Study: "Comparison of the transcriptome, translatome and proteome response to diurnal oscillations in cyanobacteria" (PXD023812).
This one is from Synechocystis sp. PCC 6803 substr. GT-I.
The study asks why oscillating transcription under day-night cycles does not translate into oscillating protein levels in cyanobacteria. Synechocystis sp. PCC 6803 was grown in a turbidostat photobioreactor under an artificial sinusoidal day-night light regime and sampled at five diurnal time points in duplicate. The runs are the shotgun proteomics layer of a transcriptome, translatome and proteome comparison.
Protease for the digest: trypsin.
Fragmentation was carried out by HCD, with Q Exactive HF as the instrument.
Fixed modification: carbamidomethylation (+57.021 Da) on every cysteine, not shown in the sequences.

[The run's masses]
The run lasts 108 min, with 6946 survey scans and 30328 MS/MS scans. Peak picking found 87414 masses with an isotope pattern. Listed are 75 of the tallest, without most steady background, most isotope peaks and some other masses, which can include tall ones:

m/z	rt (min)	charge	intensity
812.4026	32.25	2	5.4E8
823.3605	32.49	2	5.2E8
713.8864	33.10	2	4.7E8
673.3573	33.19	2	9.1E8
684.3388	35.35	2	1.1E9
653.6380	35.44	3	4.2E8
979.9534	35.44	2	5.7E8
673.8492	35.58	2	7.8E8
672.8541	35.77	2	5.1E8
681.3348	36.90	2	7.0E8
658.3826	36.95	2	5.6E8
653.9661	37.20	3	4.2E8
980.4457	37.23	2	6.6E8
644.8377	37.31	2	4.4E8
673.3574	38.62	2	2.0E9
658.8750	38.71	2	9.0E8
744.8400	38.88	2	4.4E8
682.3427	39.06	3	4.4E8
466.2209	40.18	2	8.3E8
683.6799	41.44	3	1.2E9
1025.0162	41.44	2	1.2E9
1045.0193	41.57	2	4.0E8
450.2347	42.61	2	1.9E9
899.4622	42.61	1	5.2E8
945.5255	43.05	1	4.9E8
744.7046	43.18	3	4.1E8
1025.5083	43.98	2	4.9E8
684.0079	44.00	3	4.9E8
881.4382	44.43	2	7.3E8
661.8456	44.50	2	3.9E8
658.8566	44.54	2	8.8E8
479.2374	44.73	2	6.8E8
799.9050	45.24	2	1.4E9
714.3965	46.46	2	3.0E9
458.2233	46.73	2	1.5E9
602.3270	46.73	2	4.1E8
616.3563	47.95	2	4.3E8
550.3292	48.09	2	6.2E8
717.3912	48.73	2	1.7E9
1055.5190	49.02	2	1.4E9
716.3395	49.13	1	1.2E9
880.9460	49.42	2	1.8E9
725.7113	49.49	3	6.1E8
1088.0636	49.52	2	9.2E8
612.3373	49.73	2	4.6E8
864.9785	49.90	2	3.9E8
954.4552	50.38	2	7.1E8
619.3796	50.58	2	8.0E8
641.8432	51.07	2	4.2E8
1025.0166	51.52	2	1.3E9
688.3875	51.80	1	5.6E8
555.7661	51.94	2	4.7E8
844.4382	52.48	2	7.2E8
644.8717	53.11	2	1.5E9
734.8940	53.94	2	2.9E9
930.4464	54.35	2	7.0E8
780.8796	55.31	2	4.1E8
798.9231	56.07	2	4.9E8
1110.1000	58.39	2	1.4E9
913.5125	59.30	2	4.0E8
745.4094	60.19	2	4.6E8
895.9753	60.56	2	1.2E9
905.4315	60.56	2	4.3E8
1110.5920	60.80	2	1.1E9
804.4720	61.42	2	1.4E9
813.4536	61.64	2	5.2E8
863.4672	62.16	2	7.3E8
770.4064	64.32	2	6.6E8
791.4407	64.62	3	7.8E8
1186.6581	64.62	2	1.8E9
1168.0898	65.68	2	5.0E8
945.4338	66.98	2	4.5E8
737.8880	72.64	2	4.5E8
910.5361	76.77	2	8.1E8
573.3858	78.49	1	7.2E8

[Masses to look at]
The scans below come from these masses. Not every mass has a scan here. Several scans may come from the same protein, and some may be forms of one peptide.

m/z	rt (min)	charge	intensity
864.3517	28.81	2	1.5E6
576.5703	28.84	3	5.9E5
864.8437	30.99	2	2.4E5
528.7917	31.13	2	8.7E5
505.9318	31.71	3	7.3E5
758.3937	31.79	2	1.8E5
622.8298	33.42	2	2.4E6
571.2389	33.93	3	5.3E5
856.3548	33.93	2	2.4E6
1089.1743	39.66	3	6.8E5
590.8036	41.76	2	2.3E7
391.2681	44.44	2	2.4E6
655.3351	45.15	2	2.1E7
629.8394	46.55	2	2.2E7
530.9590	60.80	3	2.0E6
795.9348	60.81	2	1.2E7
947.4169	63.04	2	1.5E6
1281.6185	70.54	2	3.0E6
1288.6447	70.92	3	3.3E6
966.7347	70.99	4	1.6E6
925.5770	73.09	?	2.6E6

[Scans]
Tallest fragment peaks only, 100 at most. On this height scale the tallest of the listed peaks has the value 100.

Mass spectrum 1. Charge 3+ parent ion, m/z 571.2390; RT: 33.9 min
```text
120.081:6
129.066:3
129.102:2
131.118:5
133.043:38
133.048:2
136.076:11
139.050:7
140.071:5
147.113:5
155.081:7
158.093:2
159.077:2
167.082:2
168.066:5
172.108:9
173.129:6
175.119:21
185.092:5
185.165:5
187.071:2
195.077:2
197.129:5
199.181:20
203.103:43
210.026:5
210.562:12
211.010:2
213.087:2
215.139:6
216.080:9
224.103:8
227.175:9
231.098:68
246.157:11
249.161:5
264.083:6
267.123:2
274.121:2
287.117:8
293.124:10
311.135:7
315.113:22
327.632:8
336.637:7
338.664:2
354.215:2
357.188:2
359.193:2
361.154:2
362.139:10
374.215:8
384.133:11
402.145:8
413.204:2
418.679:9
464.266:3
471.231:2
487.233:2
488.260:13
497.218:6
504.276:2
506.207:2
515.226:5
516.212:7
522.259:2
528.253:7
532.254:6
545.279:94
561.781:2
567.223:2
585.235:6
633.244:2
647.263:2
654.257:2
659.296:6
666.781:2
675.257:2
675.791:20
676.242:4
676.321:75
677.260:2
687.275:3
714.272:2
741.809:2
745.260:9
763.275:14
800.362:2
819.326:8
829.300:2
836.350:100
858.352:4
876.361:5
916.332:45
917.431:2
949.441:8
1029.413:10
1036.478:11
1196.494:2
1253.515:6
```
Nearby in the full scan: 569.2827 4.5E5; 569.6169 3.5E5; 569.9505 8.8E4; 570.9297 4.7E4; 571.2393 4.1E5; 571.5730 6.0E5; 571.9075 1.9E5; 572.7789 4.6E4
Best match: TEMPGCSLCMGNQAR
Confidence: 0.99
Protein: Aconitate hydratase B (acnB, P74582)
Assigned peaks: 133.043 = imm(C(cam)), 155.081 = internal PG, 158.093 = y1-NH3, 175.119 = y1, 203.103 = a2, 213.087 = b2-H2O, 231.098 = b2, 246.157 = y2, 274.121 = internal LC, 315.113 = internal PGC, 338.664 = y6 2+, 357.188 = y3-NH3, 361.154 = internal CSL, 362.139 = b3, 374.215 = y3, 402.145 = internal PGCS, 418.679 = y7 2+, 471.231 = y4-NH3, 488.260 = y4, 515.226 = internal PGCSL, 516.212 = b5, 528.253 = y5-NH3, 545.279 = y5, 659.296 = y6-NH3, 666.781 = y12-H2O 2+, 675.257 = internal PGCSLC, 675.791 = y12 2+, 676.242 = b6, 676.321 = y6, 745.260 = b7-H2O, 763.275 = b7, 819.326 = y7-NH3, 836.350 = y7, 858.352 = b8-H2O, 876.361 = b8, 949.441 = y8, 1036.478 = y9, 1196.494 = y10, 1253.515 = y11

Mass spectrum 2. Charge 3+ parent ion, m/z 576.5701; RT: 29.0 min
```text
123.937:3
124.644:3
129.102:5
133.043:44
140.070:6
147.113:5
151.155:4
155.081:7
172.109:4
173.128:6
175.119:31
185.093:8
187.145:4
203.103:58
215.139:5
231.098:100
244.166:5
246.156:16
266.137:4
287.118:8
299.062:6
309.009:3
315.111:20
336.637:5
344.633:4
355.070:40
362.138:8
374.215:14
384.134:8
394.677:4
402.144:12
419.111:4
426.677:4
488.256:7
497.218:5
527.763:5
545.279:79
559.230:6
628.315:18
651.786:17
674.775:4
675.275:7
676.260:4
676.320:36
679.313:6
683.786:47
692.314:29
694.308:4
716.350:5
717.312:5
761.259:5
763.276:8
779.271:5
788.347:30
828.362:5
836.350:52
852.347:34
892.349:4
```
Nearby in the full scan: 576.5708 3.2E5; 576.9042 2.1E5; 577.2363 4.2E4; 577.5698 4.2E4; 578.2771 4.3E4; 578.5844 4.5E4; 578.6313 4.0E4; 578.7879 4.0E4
Compared with scan 1, the neutral mass is about 15.99 Da heavier. Shared peaks include that scan's b2, b3, b7, y1, y2, y3, y4 and y5. Moved by the same mass, divided by the ion's charge: that scan's y6 to 692.314, y7 to 852.347, y7 2+ to 426.677, y12 2+ to 683.786.
Best match: TEMPGCSLCM(+15.99)GNQAR
Confidence: 0.85
Runners-up: TEMP(+15.99)GCSLCMGNQAR (0.10)
These differ only in where the modification sits.
Protein: Aconitate hydratase B (acnB, P74582)
Assigned peaks, taking the likeliest candidate: 133.043 = imm(C(cam)), 155.081 = internal PG, 175.119 = y1, 203.103 = a2, 231.098 = b2, 246.156 = y2, 315.111 = internal PGC, 362.138 = b3, 374.215 = y3, 394.677 = y7-CH4SO 2+, 402.144 = internal PGCS, 426.677 = y7 2+, 488.256 = y4, 545.279 = y5, 628.315 = y6-CH4SO, 651.786 = y12-CH4SO 2+, 674.775 = y12-H2O 2+, 675.275 = y12-H2O 2+ M+1, 683.786 = y12 2+, 692.314 = y6, 763.276 = b7, 788.347 = y7-CH4SO, 852.347 = y7

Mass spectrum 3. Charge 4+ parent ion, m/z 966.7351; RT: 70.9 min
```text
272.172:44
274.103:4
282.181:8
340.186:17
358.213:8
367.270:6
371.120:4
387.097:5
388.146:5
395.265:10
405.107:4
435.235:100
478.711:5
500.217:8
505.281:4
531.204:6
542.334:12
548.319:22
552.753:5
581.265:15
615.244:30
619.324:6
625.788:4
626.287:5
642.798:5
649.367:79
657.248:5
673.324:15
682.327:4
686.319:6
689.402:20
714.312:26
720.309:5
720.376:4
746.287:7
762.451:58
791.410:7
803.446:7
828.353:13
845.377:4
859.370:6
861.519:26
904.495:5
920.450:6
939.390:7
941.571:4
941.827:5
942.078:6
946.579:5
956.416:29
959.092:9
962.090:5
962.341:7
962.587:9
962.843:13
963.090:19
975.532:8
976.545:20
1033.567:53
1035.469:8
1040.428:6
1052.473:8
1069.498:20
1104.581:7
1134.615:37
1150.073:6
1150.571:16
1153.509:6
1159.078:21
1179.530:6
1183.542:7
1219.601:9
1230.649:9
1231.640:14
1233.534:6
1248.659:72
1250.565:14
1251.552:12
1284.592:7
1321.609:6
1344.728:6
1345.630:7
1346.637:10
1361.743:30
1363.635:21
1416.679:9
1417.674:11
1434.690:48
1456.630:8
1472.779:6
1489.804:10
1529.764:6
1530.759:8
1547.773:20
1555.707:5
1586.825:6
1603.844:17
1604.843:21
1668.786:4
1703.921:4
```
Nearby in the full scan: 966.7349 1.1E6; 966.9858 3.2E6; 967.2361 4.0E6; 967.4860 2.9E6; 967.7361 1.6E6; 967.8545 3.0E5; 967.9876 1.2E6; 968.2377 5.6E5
Best match: IAPIFFNTAEDSGALPIECDVNQLNTGDVITIYPR
Confidence: 0.99
Protein: Aconitate hydratase B (acnB, P74582)
Assigned peaks: 272.172 = y2, 274.103 = internal TGD, 282.181 = b3, 340.186 = internal PIE, 358.213 = internal PIF, 367.270 = a4, 387.097 = internal ECD-H2O, 388.146 = internal NTGD, 395.265 = b4, 405.107 = internal ECD, 435.235 = y3, 500.217 = internal PIEC, 505.281 = internal PIFF, 542.334 = b5, 548.319 = y4, 615.244 = internal PIECD, 619.324 = internal PIFFN, 649.367 = y5, 689.402 = b6, 714.312 = internal PIECDV, 720.376 = internal PIFFNT, 762.451 = y6, 803.446 = b7, 861.519 = y7, 904.495 = b8, 975.532 = b9, 976.545 = y8, 1033.567 = y9, 1104.581 = b10, 1134.615 = y10, 1150.073 = y20-H2O 2+, 1150.571 = y20-NH3 2+, 1159.078 = y20 2+, 1219.601 = b11, 1230.649 = y11-H2O, 1231.640 = y11-NH3, 1248.659 = y11, 1346.637 = b13-NH3, 1361.743 = y12, 1416.679 = b14-H2O, 1417.674 = b14-NH3, 1434.690 = b14, 1472.779 = y13-NH3, 1489.804 = y13, 1529.764 = b15-H2O, 1530.759 = b15-NH3, 1547.773 = b15, 1586.825 = y14-NH3, 1603.844 = y14, 1604.843 = y14 M+1

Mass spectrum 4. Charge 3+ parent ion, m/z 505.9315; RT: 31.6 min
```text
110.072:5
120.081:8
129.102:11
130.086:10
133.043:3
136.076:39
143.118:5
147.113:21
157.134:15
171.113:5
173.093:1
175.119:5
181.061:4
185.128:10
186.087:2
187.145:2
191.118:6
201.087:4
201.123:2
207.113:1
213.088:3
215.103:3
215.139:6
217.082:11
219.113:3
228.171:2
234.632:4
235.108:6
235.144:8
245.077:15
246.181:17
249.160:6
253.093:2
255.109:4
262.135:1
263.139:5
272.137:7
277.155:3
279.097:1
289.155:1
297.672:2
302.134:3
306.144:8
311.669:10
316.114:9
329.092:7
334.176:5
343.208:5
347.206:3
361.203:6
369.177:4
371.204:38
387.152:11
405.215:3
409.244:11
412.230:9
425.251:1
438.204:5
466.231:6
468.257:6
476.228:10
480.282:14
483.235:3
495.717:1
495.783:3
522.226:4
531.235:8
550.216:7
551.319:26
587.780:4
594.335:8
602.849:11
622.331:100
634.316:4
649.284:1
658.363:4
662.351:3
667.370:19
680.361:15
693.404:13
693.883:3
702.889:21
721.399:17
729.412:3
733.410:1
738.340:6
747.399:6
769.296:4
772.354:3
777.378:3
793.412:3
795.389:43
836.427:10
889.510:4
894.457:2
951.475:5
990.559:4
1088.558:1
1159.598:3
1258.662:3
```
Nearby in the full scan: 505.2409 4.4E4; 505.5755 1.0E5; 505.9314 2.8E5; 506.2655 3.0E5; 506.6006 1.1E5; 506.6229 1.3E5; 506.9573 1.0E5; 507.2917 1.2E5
Best match: DRVPPGVDEAAYVK
Confidence: 0.99
Protein: Aconitate hydratase B (acnB, P74582)
Assigned peaks: 129.102 = y1-H2O, 130.086 = y1-NH3, 136.076 = imm(Y), 147.113 = y1, 173.093 = internal EA-CO, 201.087 = internal EA, 207.113 = internal AY-CO, 215.103 = internal VD, 217.082 = internal DE-CO, 228.171 = y2-H2O, 234.632 = b4 2+, 235.108 = internal AY, 235.144 = internal YV-CO, 245.077 = internal DE, 246.181 = y2, 255.109 = b2-NH3, 263.139 = internal YV, 272.137 = b2, 306.144 = internal AAY, 311.669 = b6 2+, 316.114 = internal DEA, 334.176 = internal AYV, 343.208 = a3, 361.203 = b7 2+, 369.177 = internal PGVD, 371.204 = b3, 387.152 = internal DEAA, 405.215 = internal AAYV, 409.244 = y3, 466.231 = internal PPGVD, 468.257 = b4, 480.282 = y4, 483.235 = b9 2+, 551.319 = y5, 594.335 = a6, 622.331 = b6, 662.351 = y6-H2O, 680.361 = y6, 693.404 = a7, 721.399 = b7, 777.378 = y7-H2O, 795.389 = y7, 836.427 = b8, 894.457 = y8, 951.475 = y9

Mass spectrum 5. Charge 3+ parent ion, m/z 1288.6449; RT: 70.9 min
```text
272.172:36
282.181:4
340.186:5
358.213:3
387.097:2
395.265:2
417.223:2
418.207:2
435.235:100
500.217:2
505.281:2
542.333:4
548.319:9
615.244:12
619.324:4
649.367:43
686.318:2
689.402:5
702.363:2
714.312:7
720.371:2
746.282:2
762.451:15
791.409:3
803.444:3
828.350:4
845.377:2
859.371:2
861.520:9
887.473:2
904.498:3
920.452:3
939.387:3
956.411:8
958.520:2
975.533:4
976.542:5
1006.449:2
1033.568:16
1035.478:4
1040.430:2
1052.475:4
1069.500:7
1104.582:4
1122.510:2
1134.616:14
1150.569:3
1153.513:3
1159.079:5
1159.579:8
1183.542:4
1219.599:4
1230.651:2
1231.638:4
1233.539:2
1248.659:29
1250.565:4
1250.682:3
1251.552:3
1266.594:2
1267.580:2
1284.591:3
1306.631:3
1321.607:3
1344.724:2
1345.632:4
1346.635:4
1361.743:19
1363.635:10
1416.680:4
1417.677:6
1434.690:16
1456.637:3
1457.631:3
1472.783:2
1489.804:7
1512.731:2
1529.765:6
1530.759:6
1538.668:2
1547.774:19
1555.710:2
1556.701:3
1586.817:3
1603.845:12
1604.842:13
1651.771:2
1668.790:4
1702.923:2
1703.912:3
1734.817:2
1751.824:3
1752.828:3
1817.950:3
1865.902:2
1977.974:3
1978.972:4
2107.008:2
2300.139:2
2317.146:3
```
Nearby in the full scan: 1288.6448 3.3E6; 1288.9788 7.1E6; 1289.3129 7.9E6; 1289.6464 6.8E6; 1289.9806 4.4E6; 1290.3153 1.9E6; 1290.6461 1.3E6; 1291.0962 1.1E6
The same neutral mass as scan 3, at another charge and at about the same time. Recurring here: scan 3's y8, y9, y10, y11, y12, y13, y14 and y20 2+.
Best match: IAPIFFNTAEDSGALPIECDVNQLNTGDVITIYPR
Confidence: 0.99
Protein: Aconitate hydratase B (acnB, P74582)
Assigned peaks: 272.172 = y2, 282.181 = b3, 340.186 = internal PIE, 358.213 = internal PIF, 395.265 = b4, 417.223 = y3-H2O, 418.207 = y3-NH3, 435.235 = y3, 500.217 = internal PIEC, 505.281 = internal PIFF, 542.333 = b5, 548.319 = y4, 615.244 = internal PIECD, 619.324 = internal PIFFN, 649.367 = y5, 689.402 = b6, 714.312 = internal PIECDV, 720.371 = internal PIFFNT, 762.451 = y6, 803.444 = b7, 861.520 = y7, 887.473 = b8-NH3, 904.498 = b8, 975.533 = b9, 976.542 = y8, 1033.568 = y9, 1104.582 = b10, 1134.616 = y10, 1150.569 = y20-NH3 2+, 1159.079 = y20 2+, 1159.579 = y20 2+ M+1, 1219.599 = b11, 1230.651 = y11-H2O, 1231.638 = y11-NH3, 1248.659 = y11, 1306.631 = b12, 1344.724 = y12-NH3, 1345.632 = b13-H2O, 1346.635 = b13-NH3, 1361.743 = y12, 1416.680 = b14-H2O, 1417.677 = b14-H2O M+1, 1434.690 = b14, 1472.783 = y13-NH3, 1489.804 = y13, 1529.765 = b15-H2O, 1530.759 = b15-NH3, 1547.774 = b15, 1586.817 = y14-NH3, 1603.845 = y14, 1604.842 = y14 M+1, 1702.923 = y15, 1817.950 = y16, 1977.974 = y17, 1978.972 = y17 M+1, 2107.008 = y18, 2300.139 = y20-NH3, 2317.146 = y20

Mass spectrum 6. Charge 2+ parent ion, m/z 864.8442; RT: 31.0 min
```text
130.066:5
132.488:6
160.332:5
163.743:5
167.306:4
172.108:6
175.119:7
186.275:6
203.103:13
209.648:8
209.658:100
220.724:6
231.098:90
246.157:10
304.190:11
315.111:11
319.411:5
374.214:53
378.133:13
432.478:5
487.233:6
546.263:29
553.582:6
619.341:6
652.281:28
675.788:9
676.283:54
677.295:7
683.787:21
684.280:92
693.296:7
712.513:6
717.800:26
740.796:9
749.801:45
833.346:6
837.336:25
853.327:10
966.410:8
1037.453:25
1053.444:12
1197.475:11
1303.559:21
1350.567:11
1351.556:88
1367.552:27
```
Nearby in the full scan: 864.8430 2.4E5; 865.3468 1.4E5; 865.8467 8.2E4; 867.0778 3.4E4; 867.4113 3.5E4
Relative to scan 2, this peptide measures about 0.99 Da heavier. Shared peaks include that scan's b2, y1, y2 and y3. Shifted by that mass: that scan's y5 to 546.263.
Best match: TEM(+15.99)PGCSLCMGN(+0.98)QAR
Confidence: 0.95
Protein: Aconitate hydratase B (acnB, P74582)
Assigned peaks: 175.119 = y1, 203.103 = a2, 231.098 = b2, 246.157 = y2, 315.111 = internal PGC, 374.214 = y3, 378.133 = b3, 546.263 = y5, 676.283 = y12 2+, 717.800 = y13-CH4SO 2+, 740.796 = y13-H2O 2+, 749.801 = y13 2+, 837.336 = y7, 1037.453 = y9, 1197.475 = y10, 1351.556 = y12

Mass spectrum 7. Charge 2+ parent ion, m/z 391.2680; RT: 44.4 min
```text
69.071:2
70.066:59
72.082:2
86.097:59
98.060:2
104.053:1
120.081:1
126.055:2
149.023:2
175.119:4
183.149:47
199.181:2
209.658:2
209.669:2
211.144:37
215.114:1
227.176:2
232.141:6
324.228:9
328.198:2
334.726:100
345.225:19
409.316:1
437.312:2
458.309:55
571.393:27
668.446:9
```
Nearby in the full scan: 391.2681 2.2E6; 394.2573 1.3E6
Best match: IPLLIGR
Confidence: 0.99
Protein: Aconitate hydratase B (acnB, P74582)
Assigned peaks: 70.066 = imm(P), 86.097 = imm(L/I), 175.119 = y1, 183.149 = a2, 199.181 = internal LL-CO, 211.144 = b2, 215.114 = y2-NH3, 227.176 = internal LL, 232.141 = y2, 324.228 = b3, 328.198 = y3-NH3, 334.726 = y6 2+, 345.225 = y3, 409.316 = a4, 437.312 = b4, 458.309 = y4, 571.393 = y5, 668.446 = y6

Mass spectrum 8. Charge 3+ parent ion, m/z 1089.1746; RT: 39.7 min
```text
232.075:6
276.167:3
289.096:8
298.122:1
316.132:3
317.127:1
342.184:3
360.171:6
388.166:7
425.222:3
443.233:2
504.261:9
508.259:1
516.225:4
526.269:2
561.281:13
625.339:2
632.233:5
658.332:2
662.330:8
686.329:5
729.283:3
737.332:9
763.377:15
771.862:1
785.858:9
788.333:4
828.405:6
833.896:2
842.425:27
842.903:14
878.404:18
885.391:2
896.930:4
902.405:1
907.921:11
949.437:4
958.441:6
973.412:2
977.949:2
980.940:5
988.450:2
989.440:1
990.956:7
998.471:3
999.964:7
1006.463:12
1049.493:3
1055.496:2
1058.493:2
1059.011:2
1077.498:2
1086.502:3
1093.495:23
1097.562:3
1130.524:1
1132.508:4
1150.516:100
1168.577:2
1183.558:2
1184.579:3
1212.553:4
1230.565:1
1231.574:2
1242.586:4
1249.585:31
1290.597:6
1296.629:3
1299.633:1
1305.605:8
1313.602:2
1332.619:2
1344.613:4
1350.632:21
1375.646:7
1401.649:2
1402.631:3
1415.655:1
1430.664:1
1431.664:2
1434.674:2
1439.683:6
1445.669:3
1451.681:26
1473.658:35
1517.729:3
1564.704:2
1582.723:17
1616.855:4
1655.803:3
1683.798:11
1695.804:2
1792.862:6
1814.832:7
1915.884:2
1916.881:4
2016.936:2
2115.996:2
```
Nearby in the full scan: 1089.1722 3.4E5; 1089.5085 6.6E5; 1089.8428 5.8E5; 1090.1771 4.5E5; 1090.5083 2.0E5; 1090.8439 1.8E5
Best match: ACGVQGIRPGTSCEPIMTTVGSQDTTGPMTR
Confidence: 0.99
Protein: Aconitate hydratase B (acnB, P74582)
Assigned peaks: 232.075 = b2, 276.167 = y2, 289.096 = b3, 317.127 = internal CGV, 342.184 = internal PIM, 360.171 = a4, 388.166 = b4, 443.233 = internal PIMT, 504.261 = y4, 516.225 = b5, 561.281 = y5, 632.233 = internal PGTSCE, 658.332 = a7, 662.330 = y6, 686.329 = b7, 737.332 = b14 2+, 763.377 = y7, 785.858 = b15 2+, 842.425 = b8, 878.404 = y8, 896.930 = y17 2+, 907.921 = b17 2+, 949.437 = b18-H2O 2+, 958.441 = b18 2+, 988.450 = y9-H2O, 989.440 = y9-NH3, 999.964 = b19-H2O 2+, 1006.463 = y9, 1049.493 = b20-H2O 2+, 1058.493 = b20 2+, 1093.495 = y10, 1097.562 = b11, 1130.524 = b22 2+, 1132.508 = y11-H2O, 1150.516 = y11, 1184.579 = b12, 1212.553 = y23 2+, 1231.574 = y12-H2O, 1249.585 = y12, 1290.597 = y24 2+, 1332.619 = y13-H2O, 1344.613 = b13, 1350.632 = y13, 1375.646 = y26 2+, 1430.664 = y27-H2O 2+, 1439.683 = y27 2+, 1445.669 = a14, 1451.681 = y14, 1473.658 = b14, 1517.729 = y29 2+, 1564.704 = y15-H2O, 1582.723 = y15, 1655.803 = a16, 1683.798 = b16, 1695.804 = y16, 1792.862 = y17, 1814.832 = b17, 1915.884 = b18, 1916.881 = b18 M+1, 2016.936 = b19, 2115.996 = b20

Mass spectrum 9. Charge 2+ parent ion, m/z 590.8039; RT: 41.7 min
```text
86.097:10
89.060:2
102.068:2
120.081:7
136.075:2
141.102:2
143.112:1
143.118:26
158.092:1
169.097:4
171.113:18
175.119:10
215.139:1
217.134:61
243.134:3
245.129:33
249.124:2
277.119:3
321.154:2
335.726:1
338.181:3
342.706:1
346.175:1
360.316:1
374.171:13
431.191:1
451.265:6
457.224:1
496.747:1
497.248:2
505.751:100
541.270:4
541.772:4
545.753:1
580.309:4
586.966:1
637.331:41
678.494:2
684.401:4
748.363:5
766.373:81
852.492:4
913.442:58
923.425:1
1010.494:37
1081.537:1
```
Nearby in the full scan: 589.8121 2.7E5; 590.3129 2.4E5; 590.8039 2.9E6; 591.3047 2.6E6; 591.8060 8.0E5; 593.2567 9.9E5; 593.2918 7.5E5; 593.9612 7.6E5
Best match: VAPFEGELYR
Confidence: 0.99
Protein: Aconitate hydratase B (acnB, P74582)
Assigned peaks: 86.097 = imm(L/I), 120.081 = imm(F), 136.075 = imm(Y), 141.102 = internal AP-CO, 143.118 = a2, 158.092 = y1-NH3, 169.097 = internal AP, 171.113 = b2, 175.119 = y1, 215.139 = internal EL-CO, 217.134 = internal PF-CO, 243.134 = internal EL, 245.129 = internal PF, 249.124 = internal FE-CO, 277.119 = internal FE, 321.154 = y2-NH3, 338.181 = y2, 374.171 = internal PFE, 431.191 = internal PFEG, 451.265 = y3, 457.224 = y7 2+, 496.747 = y8-H2O 2+, 505.751 = y8 2+, 541.270 = y9 2+, 541.772 = y9 2+ M+1, 580.309 = y4, 637.331 = y5, 748.363 = y6-H2O, 766.373 = y6, 913.442 = y7, 1010.494 = y8, 1081.537 = y9

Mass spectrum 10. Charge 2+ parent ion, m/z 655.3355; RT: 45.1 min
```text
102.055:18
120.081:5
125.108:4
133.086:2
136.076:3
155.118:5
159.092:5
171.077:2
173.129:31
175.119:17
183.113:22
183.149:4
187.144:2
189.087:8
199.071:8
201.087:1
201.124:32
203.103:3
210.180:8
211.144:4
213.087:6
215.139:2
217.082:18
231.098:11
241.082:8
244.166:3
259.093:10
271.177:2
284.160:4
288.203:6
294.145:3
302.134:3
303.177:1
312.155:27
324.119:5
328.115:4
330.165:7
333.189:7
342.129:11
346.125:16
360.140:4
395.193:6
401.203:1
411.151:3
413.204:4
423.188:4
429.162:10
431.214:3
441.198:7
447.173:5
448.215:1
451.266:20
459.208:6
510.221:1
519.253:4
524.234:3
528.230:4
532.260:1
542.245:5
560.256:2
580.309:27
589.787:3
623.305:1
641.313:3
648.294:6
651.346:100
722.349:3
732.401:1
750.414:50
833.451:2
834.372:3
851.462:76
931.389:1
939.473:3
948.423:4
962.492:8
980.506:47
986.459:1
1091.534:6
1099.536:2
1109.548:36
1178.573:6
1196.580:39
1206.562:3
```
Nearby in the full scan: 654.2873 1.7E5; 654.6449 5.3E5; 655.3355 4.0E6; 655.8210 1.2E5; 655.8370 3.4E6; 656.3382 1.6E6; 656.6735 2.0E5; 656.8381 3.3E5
Best match: LSEETVAEYLR
Confidence: 0.99
Protein: Aconitate hydratase B (acnB, P74582)
Assigned peaks: 102.055 = imm(E), 136.076 = imm(Y), 173.129 = a2, 175.119 = y1, 183.113 = b2-H2O, 189.087 = internal SE-CO, 199.071 = internal SE-H2O, 201.087 = internal AE, 201.124 = b2, 203.103 = internal ET-CO, 213.087 = internal ET-H2O, 217.082 = internal SE, 231.098 = internal ET, 241.082 = internal EE-H2O, 259.093 = internal EE, 271.177 = y2-NH3, 288.203 = y2, 312.155 = b3-H2O, 328.115 = internal SEE-H2O, 330.165 = b3, 342.129 = internal EET-H2O, 346.125 = internal SEE, 360.140 = internal EET, 401.203 = internal ETVA, 431.214 = a4, 441.198 = b4-H2O, 447.173 = internal SEET, 451.266 = y3, 459.208 = b4, 532.260 = a5, 542.245 = b5-H2O, 560.256 = b5, 580.309 = y4, 589.787 = y10-H2O 2+, 641.313 = b6-H2O, 651.346 = y5, 732.401 = y6-H2O, 750.414 = y6, 833.451 = y7-H2O, 851.462 = y7, 962.492 = y8-H2O, 980.506 = y8, 1091.534 = y9-H2O, 1109.548 = y9, 1178.573 = y10-H2O, 1196.580 = y10

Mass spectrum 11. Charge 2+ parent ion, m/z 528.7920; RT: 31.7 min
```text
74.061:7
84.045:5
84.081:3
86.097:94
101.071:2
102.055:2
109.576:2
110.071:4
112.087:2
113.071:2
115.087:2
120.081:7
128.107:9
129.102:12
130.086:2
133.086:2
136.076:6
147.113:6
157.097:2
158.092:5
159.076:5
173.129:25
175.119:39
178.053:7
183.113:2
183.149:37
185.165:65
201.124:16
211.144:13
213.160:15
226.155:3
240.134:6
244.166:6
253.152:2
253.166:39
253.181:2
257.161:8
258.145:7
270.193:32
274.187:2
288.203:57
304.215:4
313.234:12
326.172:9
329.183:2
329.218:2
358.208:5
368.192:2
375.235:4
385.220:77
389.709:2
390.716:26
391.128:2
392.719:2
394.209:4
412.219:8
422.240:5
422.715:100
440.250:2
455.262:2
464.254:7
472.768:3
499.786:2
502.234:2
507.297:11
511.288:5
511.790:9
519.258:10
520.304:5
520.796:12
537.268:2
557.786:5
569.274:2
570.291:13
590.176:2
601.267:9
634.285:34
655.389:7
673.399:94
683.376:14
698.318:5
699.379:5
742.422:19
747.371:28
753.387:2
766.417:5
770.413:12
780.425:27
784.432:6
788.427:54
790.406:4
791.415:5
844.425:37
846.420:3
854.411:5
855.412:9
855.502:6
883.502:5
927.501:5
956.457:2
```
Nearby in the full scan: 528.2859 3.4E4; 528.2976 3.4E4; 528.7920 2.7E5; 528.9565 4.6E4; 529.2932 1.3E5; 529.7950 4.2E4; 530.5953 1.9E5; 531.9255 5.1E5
Best match: VIPLDQM(+15.99)PK
Confidence: 0.99
Protein: Aconitate hydratase B (acnB, P74582)
Assigned peaks: 84.045 = imm(Q-NH3), 84.081 = imm(K-NH3), 86.097 = imm(L/I), 101.071 = imm(Q), 129.102 = y1-H2O, 130.086 = y1-NH3, 147.113 = y1, 185.165 = a2, 213.160 = b2, 226.155 = y2-H2O, 244.166 = y2, 326.172 = internal PLD, 390.716 = y7-CH4SO 2+, 391.128 = internal DQM(+15.99), 422.715 = y7 2+, 455.262 = y4-CH4SO, 502.234 = y4-NH3, 519.258 = y4, 570.291 = y5-CH4SO, 601.267 = internal PLDQM(+15.99), 634.285 = y5, 683.376 = y6-CH4SO, 698.318 = internal PLDQM(+15.99)P, 747.371 = y6, 780.425 = y7-CH4SO, 844.425 = y7

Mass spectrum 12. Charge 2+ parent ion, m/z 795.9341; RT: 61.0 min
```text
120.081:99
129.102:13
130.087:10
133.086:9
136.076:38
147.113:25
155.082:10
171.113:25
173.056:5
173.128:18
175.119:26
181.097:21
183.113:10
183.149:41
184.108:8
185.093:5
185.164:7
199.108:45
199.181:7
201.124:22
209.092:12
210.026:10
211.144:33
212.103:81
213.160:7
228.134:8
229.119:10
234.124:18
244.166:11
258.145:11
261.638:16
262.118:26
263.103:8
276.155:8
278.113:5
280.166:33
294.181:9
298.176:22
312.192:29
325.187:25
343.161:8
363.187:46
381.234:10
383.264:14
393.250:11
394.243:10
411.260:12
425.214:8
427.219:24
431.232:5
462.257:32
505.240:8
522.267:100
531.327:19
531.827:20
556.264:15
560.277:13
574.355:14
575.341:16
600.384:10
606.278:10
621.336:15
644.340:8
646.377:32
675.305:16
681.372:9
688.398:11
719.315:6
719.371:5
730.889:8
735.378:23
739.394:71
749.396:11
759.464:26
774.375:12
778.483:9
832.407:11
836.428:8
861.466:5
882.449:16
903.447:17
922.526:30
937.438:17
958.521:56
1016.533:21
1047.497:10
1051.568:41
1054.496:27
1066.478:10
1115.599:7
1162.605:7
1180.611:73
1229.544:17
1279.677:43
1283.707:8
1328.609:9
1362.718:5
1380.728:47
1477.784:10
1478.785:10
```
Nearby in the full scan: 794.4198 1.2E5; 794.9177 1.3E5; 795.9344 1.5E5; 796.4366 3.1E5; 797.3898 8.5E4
Best match: IPTVEEYLAIVSEK
Confidence: 0.99
Protein: Aconitate hydratase B (acnB, P74582)
Assigned peaks: 129.102 = y1-H2O, 130.087 = y1-NH3, 136.076 = imm(Y), 147.113 = y1, 183.149 = a2, 211.144 = b2, 258.145 = y2-H2O, 276.155 = y2, 280.166 = internal PTV-H2O, 294.181 = b3-H2O, 298.176 = internal PTV, 312.192 = b3, 363.187 = y3, 383.264 = a4, 393.250 = b4-H2O, 411.260 = b4, 427.219 = internal PTVE, 462.257 = y4, 556.264 = internal PTVEE, 575.341 = y5, 646.377 = y6, 739.394 = y13 2+, 759.464 = y7, 832.407 = b7, 922.526 = y8, 1016.533 = b9, 1051.568 = y9, 1162.605 = y10-H2O, 1180.611 = y10, 1279.677 = y11, 1362.718 = y12-H2O, 1380.728 = y12, 1477.784 = y13, 1478.785 = y13 M+1

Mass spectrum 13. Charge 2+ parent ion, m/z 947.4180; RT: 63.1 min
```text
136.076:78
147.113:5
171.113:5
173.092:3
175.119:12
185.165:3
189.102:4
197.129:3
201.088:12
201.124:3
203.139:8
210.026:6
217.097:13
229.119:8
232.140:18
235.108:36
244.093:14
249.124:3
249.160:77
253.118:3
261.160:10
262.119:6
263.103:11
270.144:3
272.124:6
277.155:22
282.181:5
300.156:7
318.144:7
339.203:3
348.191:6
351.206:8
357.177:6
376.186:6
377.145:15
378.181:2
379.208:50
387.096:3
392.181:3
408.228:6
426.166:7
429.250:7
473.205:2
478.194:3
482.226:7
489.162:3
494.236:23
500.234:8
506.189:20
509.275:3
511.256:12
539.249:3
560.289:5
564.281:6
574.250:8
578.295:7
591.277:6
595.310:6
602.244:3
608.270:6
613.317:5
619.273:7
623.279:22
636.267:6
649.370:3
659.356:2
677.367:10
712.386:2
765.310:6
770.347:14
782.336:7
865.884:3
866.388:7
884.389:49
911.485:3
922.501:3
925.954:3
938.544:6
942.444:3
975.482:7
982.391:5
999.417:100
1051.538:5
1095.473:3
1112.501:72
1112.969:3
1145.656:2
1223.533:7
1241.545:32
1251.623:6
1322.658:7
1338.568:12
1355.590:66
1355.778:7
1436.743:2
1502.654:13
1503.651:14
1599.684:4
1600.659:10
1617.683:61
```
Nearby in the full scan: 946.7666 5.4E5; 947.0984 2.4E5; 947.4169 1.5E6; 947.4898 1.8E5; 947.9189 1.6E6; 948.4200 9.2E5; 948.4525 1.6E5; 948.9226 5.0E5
Best match: YLN(+0.98)FNEIDNFEDFGR
Confidence: 0.99
Protein: Aconitate hydratase B (acnB, P74582)
Assigned peaks: 136.076 = imm(Y), 175.119 = y1, 201.124 = internal LN(+0.98)-CO, 229.119 = internal LN(+0.98), 232.140 = y2, 235.108 = internal N(+0.98)F-CO, 244.093 = internal NE, 249.160 = a2, 262.119 = internal FN, 263.103 = internal N(+0.98)F, 277.155 = b2, 357.177 = internal NEI, 376.186 = internal LN(+0.98)F, 377.145 = internal N(+0.98)FN, 379.208 = y3, 392.181 = b3, 494.236 = y4, 506.189 = internal N(+0.98)FNE, 511.256 = a4, 539.249 = b4, 623.279 = y5, 636.267 = b5-NH3, 765.310 = b6-NH3, 770.347 = y6, 782.336 = b6, 865.884 = y14 2+, 884.389 = y7, 982.391 = y8-NH3, 999.417 = y8, 1095.473 = y9-NH3, 1112.501 = y9, 1223.533 = y10-H2O, 1241.545 = y10, 1338.568 = y11-NH3, 1355.590 = y11, 1502.654 = y12, 1503.651 = y12 M+1, 1599.684 = y13-H2O, 1600.659 = y13-NH3, 1617.683 = y13

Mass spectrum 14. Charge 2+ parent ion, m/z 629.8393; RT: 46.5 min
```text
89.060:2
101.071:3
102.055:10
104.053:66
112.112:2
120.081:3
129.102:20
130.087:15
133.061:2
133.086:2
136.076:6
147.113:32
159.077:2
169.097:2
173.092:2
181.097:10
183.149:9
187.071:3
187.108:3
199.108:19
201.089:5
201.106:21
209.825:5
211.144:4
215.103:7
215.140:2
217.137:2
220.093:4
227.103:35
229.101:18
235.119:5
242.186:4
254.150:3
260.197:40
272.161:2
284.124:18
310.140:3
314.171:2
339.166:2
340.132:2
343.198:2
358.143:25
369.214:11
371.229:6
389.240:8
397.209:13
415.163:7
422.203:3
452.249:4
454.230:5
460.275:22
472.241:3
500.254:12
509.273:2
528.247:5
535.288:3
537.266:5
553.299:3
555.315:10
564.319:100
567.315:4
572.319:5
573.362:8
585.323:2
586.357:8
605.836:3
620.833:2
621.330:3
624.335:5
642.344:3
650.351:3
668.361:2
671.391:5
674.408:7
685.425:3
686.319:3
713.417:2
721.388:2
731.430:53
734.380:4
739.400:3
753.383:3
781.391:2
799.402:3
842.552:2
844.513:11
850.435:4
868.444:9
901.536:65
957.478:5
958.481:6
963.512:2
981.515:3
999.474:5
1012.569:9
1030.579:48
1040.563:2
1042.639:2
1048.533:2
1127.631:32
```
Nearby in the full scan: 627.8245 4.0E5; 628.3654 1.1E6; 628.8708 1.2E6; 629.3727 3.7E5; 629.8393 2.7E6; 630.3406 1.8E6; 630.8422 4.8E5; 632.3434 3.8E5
Best match: MPEGLGTIAELK
Confidence: 0.99
Protein: Aconitate hydratase B (acnB, P74582)
Assigned peaks: 102.055 = imm(E), 104.053 = imm(M), 129.102 = y1-H2O, 130.087 = y1-NH3, 147.113 = y1, 159.077 = internal GT, 173.092 = internal AE-CO, 187.071 = internal EG, 199.108 = internal PE-CO, 201.089 = internal AE, 201.106 = a2, 215.140 = internal TI, 227.103 = internal PE, 229.101 = b2, 242.186 = y2-H2O, 254.150 = internal LGT-H2O, 260.197 = y2, 272.161 = internal LGT, 284.124 = internal PEG, 314.171 = internal IAE, 340.132 = b3-H2O, 343.198 = internal GTIA, 358.143 = b3, 371.229 = y3-H2O, 389.240 = y3, 397.209 = internal PEGL, 415.163 = b4, 454.230 = internal PEGLG, 460.275 = y4, 500.254 = a5, 528.247 = b5, 555.315 = y11-H2O 2+, 564.319 = y11 2+, 573.362 = y5, 620.833 = precursor-H2O 2+, 621.330 = precursor-NH3 2+, 674.408 = y6, 686.319 = b7, 713.417 = y7-H2O, 731.430 = y7, 781.391 = b8-H2O, 799.402 = b8, 844.513 = y8, 901.536 = y9, 999.474 = b10, 1012.569 = y10-H2O, 1030.579 = y10, 1127.631 = y11

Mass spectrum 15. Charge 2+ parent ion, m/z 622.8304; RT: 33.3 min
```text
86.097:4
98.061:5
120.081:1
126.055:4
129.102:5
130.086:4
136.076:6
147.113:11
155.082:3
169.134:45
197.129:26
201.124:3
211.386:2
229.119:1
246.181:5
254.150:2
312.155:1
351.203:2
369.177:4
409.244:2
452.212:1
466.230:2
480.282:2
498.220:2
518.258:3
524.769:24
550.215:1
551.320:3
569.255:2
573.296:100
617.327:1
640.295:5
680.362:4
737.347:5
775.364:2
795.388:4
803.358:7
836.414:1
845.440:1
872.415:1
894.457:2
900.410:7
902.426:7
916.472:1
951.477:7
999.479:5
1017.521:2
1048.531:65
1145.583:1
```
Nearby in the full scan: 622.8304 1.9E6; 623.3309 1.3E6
Relative to scan 4, this peptide measures about 271.13 Da lighter. The peaks in common include that scan's y2, y3, y4, y5, y6, y7, y8 and y9. Moved by the same mass: that scan's b4 to 197.129 (b2 here), b6 to 351.203 (b4 here).
Best match: VPPGVDEAAYVK
Confidence: 0.99
Protein: Aconitate hydratase B (acnB, P74582)
Assigned peaks: 129.102 = y1-H2O, 130.086 = y1-NH3, 136.076 = imm(Y), 147.113 = y1, 155.082 = internal PG, 169.134 = a2, 197.129 = b2, 246.181 = y2, 254.150 = internal PGV, 351.203 = b4, 369.177 = internal PGVD, 409.244 = y3, 466.230 = internal PPGVD, 480.282 = y4, 498.220 = internal PGVDE, 524.769 = y10 2+, 551.320 = y5, 569.255 = internal PGVDEA, 573.296 = y11 2+, 680.362 = y6, 795.388 = y7, 836.414 = b9, 894.457 = y8, 951.477 = y9, 999.479 = b10, 1048.531 = y10, 1145.583 = y11

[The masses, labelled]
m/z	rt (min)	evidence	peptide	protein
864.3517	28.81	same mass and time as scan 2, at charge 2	TEMPGCSLCM(+15.99)GNQAR (site uncertain)	acnB
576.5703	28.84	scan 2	TEMPGCSLCM(+15.99)GNQAR (site uncertain)	acnB
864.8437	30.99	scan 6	TEM(+15.99)PGCSLCMGN(+0.98)QAR	acnB
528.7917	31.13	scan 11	VIPLDQM(+15.99)PK	acnB
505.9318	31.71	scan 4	DRVPPGVDEAAYVK	acnB
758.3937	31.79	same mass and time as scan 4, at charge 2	DRVPPGVDEAAYVK	acnB
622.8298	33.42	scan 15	VPPGVDEAAYVK	acnB
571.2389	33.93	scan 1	TEMPGCSLCMGNQAR	acnB
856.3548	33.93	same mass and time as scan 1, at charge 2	TEMPGCSLCMGNQAR	acnB
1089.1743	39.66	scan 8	ACGVQGIRPGTSCEPIMTTVGSQDTTGPMTR	acnB
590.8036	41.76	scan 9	VAPFEGELYR	acnB
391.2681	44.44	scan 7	IPLLIGR	acnB
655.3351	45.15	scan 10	LSEETVAEYLR	acnB
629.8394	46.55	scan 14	MPEGLGTIAELK	acnB
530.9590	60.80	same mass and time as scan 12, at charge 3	IPTVEEYLAIVSEK	acnB
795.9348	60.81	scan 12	IPTVEEYLAIVSEK	acnB
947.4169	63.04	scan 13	YLN(+0.98)FNEIDNFEDFGR	acnB
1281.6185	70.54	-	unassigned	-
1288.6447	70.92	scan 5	IAPIFFNTAEDSGALPIECDVNQLNTGDVITIYPR	acnB
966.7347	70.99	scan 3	IAPIFFNTAEDSGALPIECDVNQLNTGDVITIYPR	acnB
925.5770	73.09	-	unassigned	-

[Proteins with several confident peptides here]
- Scans 1, 2, 3, 4, 5, 6, 7, 8, 9, 10, 11, 12, 13, 14 and 15: 12 peptides of Aconitate hydratase B (acnB, P74582). These scans cover residues 51-64, 207-218, 269-303, 335-341, 382-412, 601-611, 753-767 and 809-856 of its 868 residues.